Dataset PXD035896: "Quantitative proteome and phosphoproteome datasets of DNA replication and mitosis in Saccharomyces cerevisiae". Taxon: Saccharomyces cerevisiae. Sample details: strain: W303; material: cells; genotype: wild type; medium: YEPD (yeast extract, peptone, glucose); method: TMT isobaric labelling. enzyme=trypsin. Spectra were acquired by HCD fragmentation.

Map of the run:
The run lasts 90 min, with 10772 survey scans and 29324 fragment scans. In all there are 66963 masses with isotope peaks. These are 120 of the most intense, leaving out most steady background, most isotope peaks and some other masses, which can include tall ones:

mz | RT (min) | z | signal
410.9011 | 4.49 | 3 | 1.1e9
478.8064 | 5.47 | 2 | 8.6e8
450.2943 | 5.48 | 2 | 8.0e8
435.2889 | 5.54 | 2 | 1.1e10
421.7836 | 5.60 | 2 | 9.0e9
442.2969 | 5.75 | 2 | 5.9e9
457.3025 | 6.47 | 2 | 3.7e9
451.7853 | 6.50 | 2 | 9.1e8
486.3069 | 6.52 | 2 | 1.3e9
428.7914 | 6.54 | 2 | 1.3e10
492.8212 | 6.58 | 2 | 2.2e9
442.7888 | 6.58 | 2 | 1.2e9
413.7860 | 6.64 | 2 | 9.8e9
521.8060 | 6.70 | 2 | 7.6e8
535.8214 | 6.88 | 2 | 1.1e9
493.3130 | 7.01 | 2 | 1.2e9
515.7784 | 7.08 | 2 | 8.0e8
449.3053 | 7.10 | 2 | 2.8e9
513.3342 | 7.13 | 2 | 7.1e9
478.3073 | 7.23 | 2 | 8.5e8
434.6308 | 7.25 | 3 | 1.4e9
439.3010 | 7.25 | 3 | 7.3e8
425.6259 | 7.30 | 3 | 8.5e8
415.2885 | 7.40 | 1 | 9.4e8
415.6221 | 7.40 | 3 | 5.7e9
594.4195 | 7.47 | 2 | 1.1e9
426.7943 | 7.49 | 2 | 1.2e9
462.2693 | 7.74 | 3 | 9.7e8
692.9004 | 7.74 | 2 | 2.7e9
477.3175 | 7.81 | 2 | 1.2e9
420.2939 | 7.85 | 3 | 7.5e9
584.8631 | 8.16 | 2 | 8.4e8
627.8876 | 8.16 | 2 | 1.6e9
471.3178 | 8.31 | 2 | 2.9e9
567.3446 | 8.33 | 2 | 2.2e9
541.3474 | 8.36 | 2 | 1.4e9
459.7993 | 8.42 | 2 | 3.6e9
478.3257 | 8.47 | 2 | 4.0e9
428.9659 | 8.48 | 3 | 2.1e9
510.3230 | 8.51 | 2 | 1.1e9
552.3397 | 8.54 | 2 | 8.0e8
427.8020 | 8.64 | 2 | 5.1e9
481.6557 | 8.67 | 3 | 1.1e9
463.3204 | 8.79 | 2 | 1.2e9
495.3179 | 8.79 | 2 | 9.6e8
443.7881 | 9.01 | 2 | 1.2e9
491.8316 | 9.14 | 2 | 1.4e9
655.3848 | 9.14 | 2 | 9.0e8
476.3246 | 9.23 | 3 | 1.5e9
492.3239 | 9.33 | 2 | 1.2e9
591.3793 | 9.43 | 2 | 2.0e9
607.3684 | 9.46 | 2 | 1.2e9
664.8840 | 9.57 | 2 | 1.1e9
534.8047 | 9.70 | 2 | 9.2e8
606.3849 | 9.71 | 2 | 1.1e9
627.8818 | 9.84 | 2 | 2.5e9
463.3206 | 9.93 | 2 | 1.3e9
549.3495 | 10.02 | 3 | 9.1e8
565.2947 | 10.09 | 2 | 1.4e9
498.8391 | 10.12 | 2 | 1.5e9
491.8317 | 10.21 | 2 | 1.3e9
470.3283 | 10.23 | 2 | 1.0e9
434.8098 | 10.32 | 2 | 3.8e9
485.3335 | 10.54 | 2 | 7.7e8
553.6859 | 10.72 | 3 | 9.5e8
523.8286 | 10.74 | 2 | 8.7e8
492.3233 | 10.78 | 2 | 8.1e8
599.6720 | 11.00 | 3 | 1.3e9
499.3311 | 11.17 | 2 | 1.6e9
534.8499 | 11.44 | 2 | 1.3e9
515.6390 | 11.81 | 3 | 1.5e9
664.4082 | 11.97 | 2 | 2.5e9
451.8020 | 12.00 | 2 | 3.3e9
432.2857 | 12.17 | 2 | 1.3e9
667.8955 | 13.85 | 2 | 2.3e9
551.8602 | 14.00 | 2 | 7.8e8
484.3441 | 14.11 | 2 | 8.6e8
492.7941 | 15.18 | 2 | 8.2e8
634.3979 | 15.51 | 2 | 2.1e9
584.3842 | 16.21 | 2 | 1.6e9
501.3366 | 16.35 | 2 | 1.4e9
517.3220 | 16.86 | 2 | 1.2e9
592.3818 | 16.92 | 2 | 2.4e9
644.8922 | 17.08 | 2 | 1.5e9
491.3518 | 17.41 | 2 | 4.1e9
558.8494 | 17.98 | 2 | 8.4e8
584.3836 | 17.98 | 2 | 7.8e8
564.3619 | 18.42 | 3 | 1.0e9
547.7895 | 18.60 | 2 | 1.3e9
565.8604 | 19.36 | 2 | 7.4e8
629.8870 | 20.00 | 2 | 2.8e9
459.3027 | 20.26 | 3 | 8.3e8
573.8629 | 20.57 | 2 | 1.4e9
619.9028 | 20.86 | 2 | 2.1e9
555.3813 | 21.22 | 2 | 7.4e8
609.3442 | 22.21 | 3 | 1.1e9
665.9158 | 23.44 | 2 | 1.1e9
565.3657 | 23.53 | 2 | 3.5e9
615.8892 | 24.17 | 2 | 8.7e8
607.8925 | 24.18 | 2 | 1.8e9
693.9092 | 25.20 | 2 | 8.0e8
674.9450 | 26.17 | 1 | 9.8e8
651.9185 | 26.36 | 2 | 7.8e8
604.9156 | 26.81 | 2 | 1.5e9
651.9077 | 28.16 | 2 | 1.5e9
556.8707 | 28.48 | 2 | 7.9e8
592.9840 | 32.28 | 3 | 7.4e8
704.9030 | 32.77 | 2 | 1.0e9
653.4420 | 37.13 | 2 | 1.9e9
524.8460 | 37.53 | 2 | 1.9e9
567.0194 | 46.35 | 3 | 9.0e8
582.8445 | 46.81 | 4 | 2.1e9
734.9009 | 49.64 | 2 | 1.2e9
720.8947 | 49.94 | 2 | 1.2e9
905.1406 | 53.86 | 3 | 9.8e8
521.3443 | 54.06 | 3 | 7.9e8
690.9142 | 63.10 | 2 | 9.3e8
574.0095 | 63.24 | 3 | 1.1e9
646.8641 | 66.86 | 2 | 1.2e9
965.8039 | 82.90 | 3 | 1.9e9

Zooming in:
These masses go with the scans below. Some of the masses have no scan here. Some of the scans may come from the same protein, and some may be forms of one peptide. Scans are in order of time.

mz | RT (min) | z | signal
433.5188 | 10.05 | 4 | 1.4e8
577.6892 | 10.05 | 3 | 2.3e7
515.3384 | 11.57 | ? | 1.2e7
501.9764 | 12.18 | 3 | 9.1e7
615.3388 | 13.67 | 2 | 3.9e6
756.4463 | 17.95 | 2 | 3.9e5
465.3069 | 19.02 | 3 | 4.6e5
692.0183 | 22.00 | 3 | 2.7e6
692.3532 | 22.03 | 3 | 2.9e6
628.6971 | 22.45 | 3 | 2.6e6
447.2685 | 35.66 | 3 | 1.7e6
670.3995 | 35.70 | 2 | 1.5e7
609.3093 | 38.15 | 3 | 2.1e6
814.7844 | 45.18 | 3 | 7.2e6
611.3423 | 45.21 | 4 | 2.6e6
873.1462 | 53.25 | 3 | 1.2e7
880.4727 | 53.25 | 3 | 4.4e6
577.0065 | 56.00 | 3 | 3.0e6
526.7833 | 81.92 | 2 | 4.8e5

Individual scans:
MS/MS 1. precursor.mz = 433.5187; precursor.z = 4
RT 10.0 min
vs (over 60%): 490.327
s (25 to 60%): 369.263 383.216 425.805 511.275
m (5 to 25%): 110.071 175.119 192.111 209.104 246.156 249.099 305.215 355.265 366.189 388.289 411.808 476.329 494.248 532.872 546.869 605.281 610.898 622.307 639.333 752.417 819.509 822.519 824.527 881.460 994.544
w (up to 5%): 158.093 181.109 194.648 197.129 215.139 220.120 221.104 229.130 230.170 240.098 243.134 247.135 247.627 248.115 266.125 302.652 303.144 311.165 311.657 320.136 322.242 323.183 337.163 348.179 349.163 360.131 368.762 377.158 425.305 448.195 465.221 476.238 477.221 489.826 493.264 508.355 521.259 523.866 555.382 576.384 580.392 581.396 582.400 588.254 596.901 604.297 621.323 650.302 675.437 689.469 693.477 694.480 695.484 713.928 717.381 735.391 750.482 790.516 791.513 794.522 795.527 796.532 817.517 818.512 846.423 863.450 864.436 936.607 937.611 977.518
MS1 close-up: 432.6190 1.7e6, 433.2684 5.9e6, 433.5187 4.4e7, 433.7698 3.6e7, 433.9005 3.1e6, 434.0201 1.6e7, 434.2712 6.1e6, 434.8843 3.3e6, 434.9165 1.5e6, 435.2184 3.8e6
Matches:
* [TMTpro]-K[TMTpro]LEIQQHAR | 99%
Protein: Large ribosomal subunit protein eL43A (RPL43A, P0CX25)
Fragment annotation: 175.119 [y1] | 246.156 [y2] | 383.216 [y3] | 192.111 [y3²⁺] | 511.275 [y4] | 639.333 [y5] | 752.417 [y6] | 881.460 [y7] | 994.544 [y8] | 369.263 [b1²⁺] | 425.805 [b2²⁺] | 490.327 [b3²⁺] | 546.869 [b4²⁺] | 610.898 [b5²⁺] | 158.093 [y1-NH3] | 229.130 [y2-NH3] | 366.189 [y3-NH3] | 493.264 [y4-H2O] | 494.248 [y4-NH3] | 247.627 [y4-NH3²⁺] | 622.307 [y5-NH3] | 311.657 [y5-NH3²⁺] | 735.391 [y6-NH3] | 863.450 [y7-H2O] | 864.436 [y7-NH3] | 977.518 [y8-NH3] | 181.109 [HA-CO internal] | 209.104 [HA internal] | 215.139 [LE-CO internal] | 243.134 [LE internal] | 266.125 [QH internal] | 337.163 [QHA internal] | 465.221 [QQHA internal] | 110.071 [imm(H)] | 305.215 [tag ion]

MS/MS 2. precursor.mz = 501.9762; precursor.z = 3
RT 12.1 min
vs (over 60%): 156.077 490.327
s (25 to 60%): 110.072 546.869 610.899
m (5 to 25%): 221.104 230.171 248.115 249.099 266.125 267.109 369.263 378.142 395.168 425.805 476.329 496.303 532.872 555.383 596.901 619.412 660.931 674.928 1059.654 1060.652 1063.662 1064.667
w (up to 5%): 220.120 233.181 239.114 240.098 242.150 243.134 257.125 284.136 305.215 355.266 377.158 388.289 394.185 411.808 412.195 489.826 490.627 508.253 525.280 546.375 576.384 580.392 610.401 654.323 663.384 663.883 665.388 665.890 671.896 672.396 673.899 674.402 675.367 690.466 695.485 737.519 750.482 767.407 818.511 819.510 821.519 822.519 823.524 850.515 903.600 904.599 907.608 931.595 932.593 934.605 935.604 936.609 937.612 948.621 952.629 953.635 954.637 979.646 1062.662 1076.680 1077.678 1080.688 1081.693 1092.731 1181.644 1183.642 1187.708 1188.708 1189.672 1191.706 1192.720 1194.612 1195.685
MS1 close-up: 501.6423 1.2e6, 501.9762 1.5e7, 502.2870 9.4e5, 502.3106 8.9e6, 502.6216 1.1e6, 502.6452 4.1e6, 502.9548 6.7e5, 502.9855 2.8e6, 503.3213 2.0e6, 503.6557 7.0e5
Relative to scan 1, this peptide measures about 227.14 Da lighter. Recurring here: scan 1's b1²⁺, b2²⁺, b3²⁺, b4²⁺ and b5²⁺. Shifted by that mass: that scan's y3 to 156.077 (y1 here), y4 to 284.136 (y2 here), y5 to 412.195 (y3 here), y6 to 525.280 (y4 here), y7 to 654.323 (y5 here).
Matches:
* [TMTpro]-K[TMTpro]LEIQQH | 99%
Protein: Large ribosomal subunit protein eL43A (RPL43A, P0CX25)
Fragment annotation: 156.077 [y1] | 284.136 [y2] | 412.195 [y3] | 525.280 [y4] | 654.323 [y5] | 767.407 [y6] | 737.519 [b1] | 369.263 [b1²⁺] | 425.805 [b2²⁺] | 979.646 [b3] | 490.327 [b3²⁺] | 1092.731 [b4] | 546.869 [b4²⁺] | 610.899 [b5²⁺] | 674.928 [b6²⁺] | 266.125 [y2-H2O] | 267.109 [y2-NH3] | 394.185 [y3-H2O] | 395.168 [y3-NH3] | 508.253 [y4-NH3] | 496.303 [p-NH3³⁺] | 242.150 [IQ internal] | 243.134 [LE internal] | 257.125 [QQ internal] | 110.072 [imm(H)] | 305.215 [tag ion]

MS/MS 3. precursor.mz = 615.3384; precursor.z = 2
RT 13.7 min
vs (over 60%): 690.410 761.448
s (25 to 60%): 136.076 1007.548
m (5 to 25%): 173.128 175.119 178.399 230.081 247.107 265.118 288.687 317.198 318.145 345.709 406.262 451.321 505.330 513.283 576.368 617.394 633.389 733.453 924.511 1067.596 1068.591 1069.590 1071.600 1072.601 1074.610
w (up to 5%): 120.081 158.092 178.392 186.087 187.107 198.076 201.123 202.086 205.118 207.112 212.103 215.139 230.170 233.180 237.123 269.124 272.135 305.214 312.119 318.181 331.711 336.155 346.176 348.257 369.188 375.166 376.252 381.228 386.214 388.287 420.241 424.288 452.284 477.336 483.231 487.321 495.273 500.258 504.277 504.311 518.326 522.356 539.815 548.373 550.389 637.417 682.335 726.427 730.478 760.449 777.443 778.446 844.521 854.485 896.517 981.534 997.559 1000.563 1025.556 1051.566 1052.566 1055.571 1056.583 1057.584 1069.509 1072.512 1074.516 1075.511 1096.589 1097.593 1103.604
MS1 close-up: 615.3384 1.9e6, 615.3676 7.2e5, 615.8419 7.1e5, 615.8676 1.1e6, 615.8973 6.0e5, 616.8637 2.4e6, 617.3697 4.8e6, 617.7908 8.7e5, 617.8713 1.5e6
Matches:
* [TMTpro]-TVAGGAYTVS | 99%
Protein: Large ribosomal subunit protein eL43A (RPL43A, P0CX25)
Fragment annotation: 205.118 [y2] | 406.262 [b1] | 505.330 [b2] | 576.368 [b3] | 633.389 [b4] | 690.410 [b5] | 761.448 [b6] | 924.511 [b7] | 1025.556 [b8] | 187.107 [y2-H2O] | 487.321 [b2-H2O] | 1007.548 [b8-H2O] | 477.336 [a2] | 548.373 [a3] | 733.453 [a6] | 896.517 [a7] | 997.559 [a8] | 173.128 [TV-CO internal] | 186.087 [AGG internal] | 201.123 [TV internal] | 237.123 [YT-CO internal] | 247.107 [YT-H2O internal] | 265.118 [YT internal] | 318.145 [AYT-H2O internal] | 336.155 [AYT internal] | 136.076 [imm(Y)] | 305.214 [tag ion]

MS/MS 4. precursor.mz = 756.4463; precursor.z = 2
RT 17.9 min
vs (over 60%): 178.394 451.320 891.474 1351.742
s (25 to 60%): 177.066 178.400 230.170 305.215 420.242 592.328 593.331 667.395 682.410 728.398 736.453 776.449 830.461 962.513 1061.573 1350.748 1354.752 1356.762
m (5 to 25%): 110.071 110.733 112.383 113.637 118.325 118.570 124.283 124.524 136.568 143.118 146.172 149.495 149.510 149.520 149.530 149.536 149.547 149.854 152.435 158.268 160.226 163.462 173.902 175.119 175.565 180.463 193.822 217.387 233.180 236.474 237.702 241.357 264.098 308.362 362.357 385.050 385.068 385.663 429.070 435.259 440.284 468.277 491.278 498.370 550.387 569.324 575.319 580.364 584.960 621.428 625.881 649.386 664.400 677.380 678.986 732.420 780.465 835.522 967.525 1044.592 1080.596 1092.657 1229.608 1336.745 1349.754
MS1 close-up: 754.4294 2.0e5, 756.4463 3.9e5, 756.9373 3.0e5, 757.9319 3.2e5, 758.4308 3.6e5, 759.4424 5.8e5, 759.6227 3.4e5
Matches:
* [TMTpro]-DTGVVDAVK[TMTpro] | 90%
Protein: Bud neck protein 5 (BNI5, P53890)
Fragment annotation: 451.320 [y1] | 550.387 [y2] | 621.428 [y3] | 736.453 [y4] | 835.522 [y5] | 1092.657 [y8] | 420.242 [b1] | 677.380 [b4] | 776.449 [b5] | 891.474 [b6] | 962.513 [b7] | 1061.573 [b8] | 649.386 [a4] | 305.215 [tag ion]
Likely also present: [TMTpro]-YTIYSEK[TMTpro] (2+), giving 569.324 [b2] | 580.364 [y2] | 667.395 [y3] | 682.410 [b3] | 830.461 [y4] | 1044.592 [y6]

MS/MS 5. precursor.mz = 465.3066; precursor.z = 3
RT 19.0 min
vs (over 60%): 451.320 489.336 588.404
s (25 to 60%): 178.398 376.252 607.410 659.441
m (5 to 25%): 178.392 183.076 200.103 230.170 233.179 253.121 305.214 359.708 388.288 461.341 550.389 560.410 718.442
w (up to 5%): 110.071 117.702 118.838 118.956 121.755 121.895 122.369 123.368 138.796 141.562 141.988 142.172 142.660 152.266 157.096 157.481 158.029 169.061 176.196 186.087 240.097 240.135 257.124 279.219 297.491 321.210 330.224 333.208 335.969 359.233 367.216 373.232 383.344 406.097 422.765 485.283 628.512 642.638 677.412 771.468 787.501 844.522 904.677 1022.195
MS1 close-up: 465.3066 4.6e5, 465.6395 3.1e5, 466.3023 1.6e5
Matches:
* [TMTpro]-ALVAQGVK[TMTpro] | 99%
Protein: NADP-specific glutamate dehydrogenase 1 (GDH1, P07262)
Fragment annotation: 451.320 [y1] | 550.389 [y2] | 607.410 [y3] | 376.252 [b1] | 489.336 [b2] | 588.404 [b3] | 659.441 [b4] | 787.501 [b5] | 844.522 [b6] | 718.442 [y4-NH3] | 461.341 [a2] | 560.410 [a3] | 157.096 [GV internal] | 186.087 [QG internal] | 200.103 [AQ internal] | 257.124 [AQG internal] | 305.214 [tag ion]

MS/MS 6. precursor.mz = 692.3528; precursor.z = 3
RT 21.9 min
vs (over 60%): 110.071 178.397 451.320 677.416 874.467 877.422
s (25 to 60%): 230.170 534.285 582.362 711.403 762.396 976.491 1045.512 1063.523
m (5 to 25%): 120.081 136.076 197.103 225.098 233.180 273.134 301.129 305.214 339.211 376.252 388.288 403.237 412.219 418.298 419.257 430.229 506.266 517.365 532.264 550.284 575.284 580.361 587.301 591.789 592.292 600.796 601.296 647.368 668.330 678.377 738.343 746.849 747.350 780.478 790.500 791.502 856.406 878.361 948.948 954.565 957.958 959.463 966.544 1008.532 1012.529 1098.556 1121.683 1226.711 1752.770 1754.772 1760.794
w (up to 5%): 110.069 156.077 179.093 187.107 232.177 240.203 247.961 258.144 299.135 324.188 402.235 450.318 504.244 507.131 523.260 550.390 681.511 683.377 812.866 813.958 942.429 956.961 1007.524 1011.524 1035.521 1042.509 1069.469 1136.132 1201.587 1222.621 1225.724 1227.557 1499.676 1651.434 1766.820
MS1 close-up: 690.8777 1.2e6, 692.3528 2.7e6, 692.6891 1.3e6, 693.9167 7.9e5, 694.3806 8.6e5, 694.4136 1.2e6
Matches:
* [TMTpro]-NDLDDVSHYEMK[TMTpro] picked at isotope +1 | 99%
Protein: High-affinity glutamine permease (GNP1, P48813)
Fragment annotation: 451.320 [y1] | 582.362 [y2] | 711.403 [y3] | 874.467 [y4] | 1011.524 [y5] | 506.266 [y5²⁺] | 1098.556 [y6] | 419.257 [b1] | 534.285 [b2] | 647.368 [b3] | 762.396 [b4] | 877.422 [b5] | 976.491 [b6] | 1063.523 [b7] | 600.796 [b8²⁺] | 746.849 [b10²⁺] | 959.463 [b6-NH3] | 1045.512 [b7-H2O] | 591.789 [b8-H2O²⁺] | 1035.521 [a7] | 187.107 [VS internal] | 197.103 [SH-CO internal] | 225.098 [SH internal] | 273.134 [HY-CO internal] | 301.129 [HY internal] | 110.071 [imm(H)] | 136.076 [imm(Y)] | 305.214 [tag ion] | 592.292 [b8-H2O²⁺ iso1] | 601.296 [b8²⁺ iso1] | 747.350 [b10²⁺ iso1] | 1012.529 [y5 iso1]

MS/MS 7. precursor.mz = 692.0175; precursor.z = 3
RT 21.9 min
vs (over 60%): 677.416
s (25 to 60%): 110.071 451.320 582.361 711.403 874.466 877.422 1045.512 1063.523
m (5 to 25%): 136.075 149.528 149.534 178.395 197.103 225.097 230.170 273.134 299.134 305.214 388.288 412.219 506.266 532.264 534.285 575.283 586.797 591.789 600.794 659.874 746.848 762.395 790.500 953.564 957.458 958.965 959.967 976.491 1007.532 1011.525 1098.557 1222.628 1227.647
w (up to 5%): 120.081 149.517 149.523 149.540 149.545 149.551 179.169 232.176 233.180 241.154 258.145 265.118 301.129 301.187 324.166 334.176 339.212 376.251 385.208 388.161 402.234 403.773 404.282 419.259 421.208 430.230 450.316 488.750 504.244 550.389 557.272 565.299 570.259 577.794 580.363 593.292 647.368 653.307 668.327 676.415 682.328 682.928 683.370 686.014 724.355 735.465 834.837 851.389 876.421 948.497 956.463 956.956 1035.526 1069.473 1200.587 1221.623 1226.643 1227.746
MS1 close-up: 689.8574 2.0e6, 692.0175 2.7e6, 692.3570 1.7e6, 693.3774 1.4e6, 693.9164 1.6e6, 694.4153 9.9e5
Matches:
* [TMTpro]-NDLDDVSHYEMK[TMTpro] | 99%
Protein: High-affinity glutamine permease (GNP1, P48813)
Fragment annotation: 451.320 [y1] | 582.361 [y2] | 711.403 [y3] | 874.466 [y4] | 1011.525 [y5] | 506.266 [y5²⁺] | 1098.557 [y6] | 419.259 [b1] | 534.285 [b2] | 647.368 [b3] | 762.395 [b4] | 877.422 [b5] | 976.491 [b6] | 1063.523 [b7] | 1200.587 [b8] | 600.794 [b8²⁺] | 682.328 [b9²⁺] | 746.848 [b10²⁺] | 1045.512 [b7-H2O] | 591.789 [b8-H2O²⁺] | 948.497 [a6] | 1035.526 [a7] | 686.014 [p-H2O³⁺] | 197.103 [SH-CO internal] | 225.097 [SH internal] | 273.134 [HY-CO internal] | 301.129 [HY internal] | 324.166 [VSH internal] | 388.161 [SHY internal] | 110.071 [imm(H)] | 136.075 [imm(Y)] | 305.214 [tag ion]

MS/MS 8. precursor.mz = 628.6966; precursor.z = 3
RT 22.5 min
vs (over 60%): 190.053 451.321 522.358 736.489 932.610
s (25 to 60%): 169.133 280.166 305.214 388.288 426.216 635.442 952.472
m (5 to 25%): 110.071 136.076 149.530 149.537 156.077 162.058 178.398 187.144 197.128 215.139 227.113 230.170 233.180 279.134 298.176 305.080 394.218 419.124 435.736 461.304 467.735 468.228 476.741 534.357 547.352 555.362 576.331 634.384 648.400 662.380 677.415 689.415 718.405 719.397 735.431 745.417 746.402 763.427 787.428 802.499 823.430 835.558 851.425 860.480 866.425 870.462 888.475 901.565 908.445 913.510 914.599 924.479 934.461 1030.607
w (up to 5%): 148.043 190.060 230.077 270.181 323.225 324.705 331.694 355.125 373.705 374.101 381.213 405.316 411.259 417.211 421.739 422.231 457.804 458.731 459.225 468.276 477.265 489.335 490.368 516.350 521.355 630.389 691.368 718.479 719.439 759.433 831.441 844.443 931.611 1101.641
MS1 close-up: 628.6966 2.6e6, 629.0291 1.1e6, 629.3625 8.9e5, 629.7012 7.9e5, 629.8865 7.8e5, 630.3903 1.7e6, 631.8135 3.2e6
Matches:
* [Acetyl]-M[Oxidation]DNK[TMTpro]TPVTLAK[TMTpro] | 99%
Protein: Small ribosomal subunit protein eS28A (RPS28A, Q3E7X9)
Fragment annotation: 451.321 [y1] | 522.358 [y2] | 635.442 [y3] | 736.489 [y4] | 835.558 [y5] | 932.610 [y6] | 190.053 [b1] | 305.080 [b2] | 419.124 [b3] | 851.425 [b4] | 426.216 [b4²⁺] | 952.472 [b5] | 476.741 [b5²⁺] | 718.479 [y4-H2O] | 914.599 [y6-H2O] | 457.804 [y6-H2O²⁺] | 355.125 [b3-CH4SO] | 787.428 [b4-CH4SO] | 417.211 [b4-H2O²⁺] | 888.475 [b5-CH4SO] | 934.461 [b5-H2O] | 467.735 [b5-H2O²⁺] | 468.228 [b5-NH3²⁺] | 162.058 [a1] | 823.430 [a4] | 924.479 [a5] | 169.133 [PV-CO internal] | 187.144 [TL-CO internal] | 197.128 [PV internal] | 215.139 [TL internal] | 230.077 [DN internal] | 280.166 [TPV-H2O internal] | 298.176 [TPV internal] | 411.259 [PVTL internal] | 516.350 [K[TMTpro]T-H2O internal] | 534.357 [K[TMTpro]T internal] | 547.352 [NK[TMTpro] internal] | 630.389 [NK[TMTpro]T-H2O internal] | 648.400 [NK[TMTpro]T internal] | 662.380 [DNK[TMTpro] internal] | 763.427 [DNK[TMTpro]T internal] | 305.214 [tag ion]

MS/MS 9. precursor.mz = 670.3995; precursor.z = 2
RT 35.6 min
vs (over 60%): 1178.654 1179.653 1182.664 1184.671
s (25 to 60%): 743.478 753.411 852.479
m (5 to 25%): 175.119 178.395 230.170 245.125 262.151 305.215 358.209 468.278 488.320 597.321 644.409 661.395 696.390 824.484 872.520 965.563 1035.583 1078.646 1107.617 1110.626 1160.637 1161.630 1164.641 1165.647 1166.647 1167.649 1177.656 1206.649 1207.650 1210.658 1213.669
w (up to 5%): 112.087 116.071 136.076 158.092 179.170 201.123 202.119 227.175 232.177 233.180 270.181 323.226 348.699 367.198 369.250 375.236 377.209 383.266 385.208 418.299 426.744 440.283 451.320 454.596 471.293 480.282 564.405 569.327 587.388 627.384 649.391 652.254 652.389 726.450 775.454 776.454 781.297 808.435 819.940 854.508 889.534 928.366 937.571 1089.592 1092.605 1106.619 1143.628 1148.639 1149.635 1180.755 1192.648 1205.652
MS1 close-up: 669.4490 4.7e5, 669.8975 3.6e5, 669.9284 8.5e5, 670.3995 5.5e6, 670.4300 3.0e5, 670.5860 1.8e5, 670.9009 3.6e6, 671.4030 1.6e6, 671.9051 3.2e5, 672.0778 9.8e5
Matches:
* [TMTpro]-YEVGVLLSR | 99%
Protein: Bud neck protein 5 (BNI5, P53890)
Fragment annotation: 175.119 [y1] | 262.151 [y2] | 375.236 [y3] | 488.320 [y4] | 587.388 [y5] | 644.409 [y6] | 743.478 [y7] | 872.520 [y8] | 468.278 [b1] | 597.321 [b2] | 696.390 [b3] | 753.411 [b4] | 852.479 [b5] | 965.563 [b6] | 1078.646 [b7] | 158.092 [y1-NH3] | 245.125 [y2-NH3] | 358.209 [y3-NH3] | 471.293 [y4-NH3] | 627.384 [y6-NH3] | 726.450 [y7-NH3] | 854.508 [y8-H2O] | 440.283 [a1] | 569.327 [a2] | 824.484 [a5] | 937.571 [a6] | 661.395 [p-H2O²⁺] | 270.181 [GVL internal] | 369.250 [VGVL internal] | 383.266 [GVLL internal] | 385.208 [EVGV internal] | 112.087 [imm(R-NH3)] | 136.076 [imm(Y)] | 305.215 [tag ion]

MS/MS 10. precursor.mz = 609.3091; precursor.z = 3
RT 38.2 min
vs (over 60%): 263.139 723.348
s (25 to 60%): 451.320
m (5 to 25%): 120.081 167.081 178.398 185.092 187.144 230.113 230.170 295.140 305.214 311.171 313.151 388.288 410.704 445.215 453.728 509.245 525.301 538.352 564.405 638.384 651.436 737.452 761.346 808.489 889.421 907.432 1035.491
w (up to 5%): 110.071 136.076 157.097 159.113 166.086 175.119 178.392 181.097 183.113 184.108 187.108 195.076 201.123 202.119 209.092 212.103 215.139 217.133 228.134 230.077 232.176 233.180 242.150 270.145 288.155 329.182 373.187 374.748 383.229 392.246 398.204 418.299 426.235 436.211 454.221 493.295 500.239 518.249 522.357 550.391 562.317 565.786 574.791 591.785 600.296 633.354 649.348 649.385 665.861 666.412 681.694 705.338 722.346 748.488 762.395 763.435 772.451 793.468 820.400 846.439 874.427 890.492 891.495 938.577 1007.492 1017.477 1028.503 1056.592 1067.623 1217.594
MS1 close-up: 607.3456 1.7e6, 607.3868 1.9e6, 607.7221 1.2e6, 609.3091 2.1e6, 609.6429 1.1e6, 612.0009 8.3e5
Matches:
* [TMTpro]-STDDPSQLSVTQPF | 99%
Protein: Bud neck protein 5 (BNI5, P53890)
Fragment annotation: 166.086 [y1] | 263.139 [y2] | 445.215 [y12³⁺] | 392.246 [b1] | 493.295 [b2] | 723.348 [b4] | 820.400 [b5] | 907.432 [b6] | 1035.491 [b7] | 373.187 [y3-H2O] | 705.338 [b4-H2O] | 889.421 [b6-H2O] | 1017.477 [b7-H2O] | 1217.594 [b9-H2O] | 1007.492 [a7] | 270.145 [SVT-H2O internal] | 288.155 [SVT internal] | 295.140 [PSQ-H2O internal] | 311.171 [SQL-H2O internal] | 313.151 [PSQ internal] | 329.182 [SQL internal] | 426.235 [PSQL internal] | 120.081 [imm(F)] | 305.214 [tag ion]

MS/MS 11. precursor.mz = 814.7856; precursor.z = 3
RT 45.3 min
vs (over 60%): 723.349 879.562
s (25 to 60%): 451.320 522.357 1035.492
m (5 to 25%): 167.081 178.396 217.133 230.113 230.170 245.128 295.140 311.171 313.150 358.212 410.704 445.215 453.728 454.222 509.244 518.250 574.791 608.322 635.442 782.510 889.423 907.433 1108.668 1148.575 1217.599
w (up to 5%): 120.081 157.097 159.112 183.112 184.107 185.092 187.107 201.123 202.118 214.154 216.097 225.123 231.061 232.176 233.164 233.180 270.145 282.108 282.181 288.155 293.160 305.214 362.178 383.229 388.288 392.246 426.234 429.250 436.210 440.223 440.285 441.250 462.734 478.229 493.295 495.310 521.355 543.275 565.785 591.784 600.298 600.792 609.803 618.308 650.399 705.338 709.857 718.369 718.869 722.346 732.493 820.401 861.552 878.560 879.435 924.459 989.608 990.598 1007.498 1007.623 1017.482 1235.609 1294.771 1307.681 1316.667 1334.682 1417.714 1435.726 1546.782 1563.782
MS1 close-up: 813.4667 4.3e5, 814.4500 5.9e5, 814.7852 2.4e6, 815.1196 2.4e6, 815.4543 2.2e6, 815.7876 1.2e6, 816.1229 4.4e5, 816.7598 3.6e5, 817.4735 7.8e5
Relative to scan 10, the neutral mass is about 616.43 Da heavier. The peaks in common include scan 10's b1, b2, b4, b5, b6 and b7. Moved by the same mass: that scan's y1 to 782.510 (y4 here), y2 to 879.562 (y5 here).
Matches:
* [TMTpro]-STDDPSQLSVTQPFIAK[TMTpro] | 99%
Protein: Bud neck protein 5 (BNI5, P53890)
Fragment annotation: 451.320 [y1] | 522.357 [y2] | 635.442 [y3] | 782.510 [y4] | 879.562 [y5] | 440.285 [y5²⁺] | 1007.623 [y6] | 1108.668 [y7] | 1294.771 [y9] | 392.246 [b1] | 493.295 [b2] | 608.322 [b3] | 723.349 [b4] | 820.401 [b5] | 907.433 [b6] | 1035.492 [b7] | 1148.575 [b8] | 1235.609 [b9] | 1334.682 [b10] | 1435.726 [b11] | 1563.782 [b12] | 990.598 [y6-NH3] | 705.338 [b4-H2O] | 889.423 [b6-H2O] | 1017.482 [b7-H2O] | 1217.599 [b9-H2O] | 1316.667 [b10-H2O] | 1417.714 [b11-H2O] | 879.435 [a6] | 1007.498 [a7] | 157.097 [PS-CO internal] | 159.112 [SV-CO internal] | 167.081 [PS-H2O internal] | 183.112 [LS-H2O internal] | 185.092 [PS internal] | 187.107 [SV internal] | 201.123 [LS internal] | 202.118 [TQ-CO internal] | 216.097 [SQ internal] | 217.133 [PF-CO internal] | 230.113 [TQ internal] | 231.061 [DD internal] | 245.128 [PF internal] | 270.145 [SVT-H2O internal] | 288.155 [SVT internal] | 295.140 [PSQ-H2O internal] | 313.150 [PSQ internal] | 358.212 [PFI internal] | 426.234 [PSQL internal] | 429.250 [PFIA internal] | 120.081 [imm(F)] | 305.214 [tag ion]

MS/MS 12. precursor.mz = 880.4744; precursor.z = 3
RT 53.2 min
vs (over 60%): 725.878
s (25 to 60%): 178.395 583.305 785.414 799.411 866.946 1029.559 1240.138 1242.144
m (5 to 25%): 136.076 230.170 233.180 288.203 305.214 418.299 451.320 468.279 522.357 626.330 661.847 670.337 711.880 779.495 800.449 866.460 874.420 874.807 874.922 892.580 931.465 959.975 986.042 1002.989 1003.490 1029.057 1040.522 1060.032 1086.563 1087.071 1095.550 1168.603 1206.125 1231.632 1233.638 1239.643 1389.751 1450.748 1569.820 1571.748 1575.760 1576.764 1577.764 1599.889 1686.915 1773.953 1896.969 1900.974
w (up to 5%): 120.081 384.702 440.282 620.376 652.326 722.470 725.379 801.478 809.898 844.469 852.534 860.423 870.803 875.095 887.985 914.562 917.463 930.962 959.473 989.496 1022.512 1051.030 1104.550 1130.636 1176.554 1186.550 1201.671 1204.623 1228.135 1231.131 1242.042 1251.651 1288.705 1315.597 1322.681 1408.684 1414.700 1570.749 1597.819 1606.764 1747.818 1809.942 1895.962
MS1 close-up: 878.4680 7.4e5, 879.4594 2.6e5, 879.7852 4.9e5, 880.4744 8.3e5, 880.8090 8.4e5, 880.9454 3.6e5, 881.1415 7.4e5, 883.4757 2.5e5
Matches:
* [TMTpro]-YDSPVSSPITSASELGSIAK[TMTpro], carrying a sodium ion in place of a proton (+21.982 Da) at an undetermined site | 90%
Protein: Bud neck protein 5 (BNI5, P53890)
Fragment annotation: 451.320 [y1] | 522.357 [y2] | 722.470 [y4] | 779.495 [y5] | 892.580 [y6] | 1130.636 [y8] | 1201.671 [y9] | 1288.705 [y10] | 1389.751 [y11] | 1599.889 [y13] | 800.449 [y13²⁺] | 1686.915 [y14] | 1773.953 [y15] | 1029.057 [y18²⁺] | 1086.563 [y19²⁺] | 468.279 [b1] | 583.305 [b2] | 670.337 [b3] | 866.460 [b5] | 1040.522 [b7] | 1747.818 [b14] | 652.326 [b3-H2O] | 1022.512 [b7-H2O] | 440.282 [a1] | 136.076 [imm(Y)] | 305.214 [tag ion] | 1087.071 [y19²⁺ iso1]

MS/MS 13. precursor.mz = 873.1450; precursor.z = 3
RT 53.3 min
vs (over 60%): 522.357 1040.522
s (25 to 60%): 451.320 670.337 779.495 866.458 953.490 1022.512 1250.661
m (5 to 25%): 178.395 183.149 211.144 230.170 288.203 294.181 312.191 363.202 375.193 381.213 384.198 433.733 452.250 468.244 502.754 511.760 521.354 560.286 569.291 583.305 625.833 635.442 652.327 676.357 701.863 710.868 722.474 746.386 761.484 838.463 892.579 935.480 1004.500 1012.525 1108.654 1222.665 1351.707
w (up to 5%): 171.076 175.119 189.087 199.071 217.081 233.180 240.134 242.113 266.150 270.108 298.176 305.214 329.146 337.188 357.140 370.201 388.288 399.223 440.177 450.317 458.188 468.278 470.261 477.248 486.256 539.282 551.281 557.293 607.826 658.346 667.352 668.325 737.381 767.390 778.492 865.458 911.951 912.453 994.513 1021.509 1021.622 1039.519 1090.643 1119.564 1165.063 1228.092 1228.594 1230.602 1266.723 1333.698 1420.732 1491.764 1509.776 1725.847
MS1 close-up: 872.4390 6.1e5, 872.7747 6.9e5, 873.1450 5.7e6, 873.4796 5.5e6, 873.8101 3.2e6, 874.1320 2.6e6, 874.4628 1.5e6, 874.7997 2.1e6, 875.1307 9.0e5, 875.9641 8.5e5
Against scan 12, the neutral mass is about 21.99 Da lighter. Recurring here: scan 12's b3, b5, b7, y1, y2, y4, y5 and y6. Shifted by that mass: scan 12's b14 to 1725.847, y8 to 1108.654, y10 to 1266.723.
Matches:
* [TMTpro]-YDSPVSSPITSASELGSIAK[TMTpro] | 99%
Protein: Bud neck protein 5 (BNI5, P53890)
Fragment annotation: 451.320 [y1] | 522.357 [y2] | 635.442 [y3] | 722.474 [y4] | 779.495 [y5] | 892.579 [y6] | 1021.622 [y7] | 1108.654 [y8] | 1266.723 [y10] | 468.278 [b1] | 583.305 [b2] | 670.337 [b3] | 767.390 [b4] | 866.458 [b5] | 953.490 [b6] | 1040.522 [b7] | 1250.661 [b9] | 1351.707 [b10] | 1509.776 [b12] | 1725.847 [b14] | 761.484 [y5-H2O] | 1090.643 [y8-H2O] | 652.327 [b3-H2O] | 935.480 [b6-H2O] | 1022.512 [b7-H2O] | 1119.564 [b8-H2O] | 1333.698 [b10-H2O] | 1420.732 [b11-H2O] | 1491.764 [b12-H2O] | 838.463 [a5] | 1012.525 [a7] | 1222.665 [a9] | 171.076 [TS-H2O internal] | 183.149 [PI-CO internal] | 189.087 [TS internal] | 199.071 [SE-H2O internal] | 211.144 [PI internal] | 217.081 [SE internal] | 294.181 [PIT-H2O internal] | 298.176 [SPI internal] | 312.191 [PIT internal] | 399.223 [SPIT internal] | 468.244 [PVSSP internal] | 470.261 [PITSA internal] | 557.293 [PITSAS internal] | 305.214 [tag ion]

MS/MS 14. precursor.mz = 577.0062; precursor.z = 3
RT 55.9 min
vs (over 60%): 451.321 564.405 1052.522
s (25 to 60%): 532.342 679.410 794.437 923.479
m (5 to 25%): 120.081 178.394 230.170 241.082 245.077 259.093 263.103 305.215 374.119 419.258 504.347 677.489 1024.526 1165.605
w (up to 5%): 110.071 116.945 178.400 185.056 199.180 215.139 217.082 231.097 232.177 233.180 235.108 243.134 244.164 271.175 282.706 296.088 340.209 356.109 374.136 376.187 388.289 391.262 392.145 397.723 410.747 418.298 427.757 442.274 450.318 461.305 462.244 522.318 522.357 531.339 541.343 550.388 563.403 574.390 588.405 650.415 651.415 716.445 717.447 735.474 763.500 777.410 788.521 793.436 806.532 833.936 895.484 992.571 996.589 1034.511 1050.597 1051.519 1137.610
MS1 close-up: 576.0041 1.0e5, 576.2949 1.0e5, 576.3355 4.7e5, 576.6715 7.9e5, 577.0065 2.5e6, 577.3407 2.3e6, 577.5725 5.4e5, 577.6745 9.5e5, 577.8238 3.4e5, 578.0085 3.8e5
Matches:
* [TMTpro]-NIFDEELLK[TMTpro] | 99%
Protein: High-affinity glutamine permease (GNP1, P48813)
Fragment annotation: 451.321 [y1] | 564.405 [y2] | 282.706 [y2²⁺] | 677.489 [y3] | 806.532 [y4] | 1050.597 [y6] | 419.258 [b1] | 532.342 [b2] | 679.410 [b3] | 794.437 [b4] | 923.479 [b5] | 1052.522 [b6] | 1165.605 [b7] | 788.521 [y4-H2O] | 777.410 [b4-NH3] | 1034.511 [b6-H2O] | 391.262 [a1] | 504.347 [a2] | 651.415 [a3] | 895.484 [a5] | 1024.526 [a6] | 1137.610 [a7] | 215.139 [EL-CO internal] | 217.082 [DE-CO internal] | 231.097 [EE-CO internal] | 235.108 [FD-CO internal] | 241.082 [EE-H2O internal] | 243.134 [EL internal] | 245.077 [DE internal] | 259.093 [EE internal] | 263.103 [FD internal] | 356.109 [DEE-H2O internal] | 374.119 [DEE internal] | 374.136 [FDE-H2O internal] | 376.187 [IFD internal] | 392.145 [FDE internal] | 120.081 [imm(F)] | 305.215 [tag ion]

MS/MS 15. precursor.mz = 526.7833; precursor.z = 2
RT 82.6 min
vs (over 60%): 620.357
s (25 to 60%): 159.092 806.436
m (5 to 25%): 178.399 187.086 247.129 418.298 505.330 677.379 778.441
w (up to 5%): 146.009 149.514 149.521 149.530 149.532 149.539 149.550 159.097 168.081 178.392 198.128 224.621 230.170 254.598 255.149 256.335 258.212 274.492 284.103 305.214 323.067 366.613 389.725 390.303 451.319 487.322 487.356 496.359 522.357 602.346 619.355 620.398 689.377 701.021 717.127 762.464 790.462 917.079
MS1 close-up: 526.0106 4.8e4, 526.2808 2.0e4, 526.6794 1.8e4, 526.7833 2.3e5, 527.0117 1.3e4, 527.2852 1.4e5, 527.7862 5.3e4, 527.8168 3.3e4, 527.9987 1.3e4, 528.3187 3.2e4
Matches: no confident match

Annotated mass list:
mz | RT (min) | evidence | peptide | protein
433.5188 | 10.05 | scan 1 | [TMTpro]-K[TMTpro]LEIQQHAR | RPL43A
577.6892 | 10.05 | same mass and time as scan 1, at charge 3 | [TMTpro]-K[TMTpro]LEIQQHAR | RPL43A
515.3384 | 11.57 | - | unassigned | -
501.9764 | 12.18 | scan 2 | [TMTpro]-K[TMTpro]LEIQQH | RPL43A
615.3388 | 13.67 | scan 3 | [TMTpro]-TVAGGAYTVS | RPL43A
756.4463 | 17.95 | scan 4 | [TMTpro]-DTGVVDAVK[TMTpro] | BNI5
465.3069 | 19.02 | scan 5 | [TMTpro]-ALVAQGVK[TMTpro] | GDH1
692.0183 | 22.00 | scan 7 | [TMTpro]-NDLDDVSHYEMK[TMTpro] | GNP1
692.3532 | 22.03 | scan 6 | [TMTpro]-NDLDDVSHYEMK[TMTpro] picked at isotope +1 | GNP1
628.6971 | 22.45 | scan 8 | [Acetyl]-M[Oxidation]DNK[TMTpro]TPVTLAK[TMTpro] | RPS28A
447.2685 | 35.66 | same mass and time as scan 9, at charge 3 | [TMTpro]-YEVGVLLSR | BNI5
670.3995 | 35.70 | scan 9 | [TMTpro]-YEVGVLLSR | BNI5
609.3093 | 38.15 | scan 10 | [TMTpro]-STDDPSQLSVTQPF | BNI5
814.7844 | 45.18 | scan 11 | [TMTpro]-STDDPSQLSVTQPFIAK[TMTpro] | BNI5
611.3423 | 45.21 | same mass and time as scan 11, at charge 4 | [TMTpro]-STDDPSQLSVTQPFIAK[TMTpro] | BNI5
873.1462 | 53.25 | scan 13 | [TMTpro]-YDSPVSSPITSASELGSIAK[TMTpro] | BNI5
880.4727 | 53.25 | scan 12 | [TMTpro]-YDSPVSSPITSASELGSIAK[TMTpro], carrying a sodium ion in place of a proton (+21.982 Da) at an undetermined site | BNI5
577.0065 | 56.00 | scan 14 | [TMTpro]-NIFDEELLK[TMTpro] | GNP1
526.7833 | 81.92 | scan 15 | unassigned | -

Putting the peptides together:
- Scans 1, 2 and 3: 3 peptides of Large ribosomal subunit protein eL43A (RPL43A, P0CX25). These scans cover residues 28-36 and 63-72 of its 92 residues.
- Scans 4, 9, 10, 11, 12 and 13: 5 peptides of Bud neck protein 5 (BNI5, P53890). These scans cover residues 47-55, 97-113, 344-363 and 421-429 of its 448 residues.
- Scans 6, 7 and 14: 2 peptides of High-affinity glutamine permease (GNP1, P48813). These scans cover residues 23-34 and 631-639 of its 663 residues.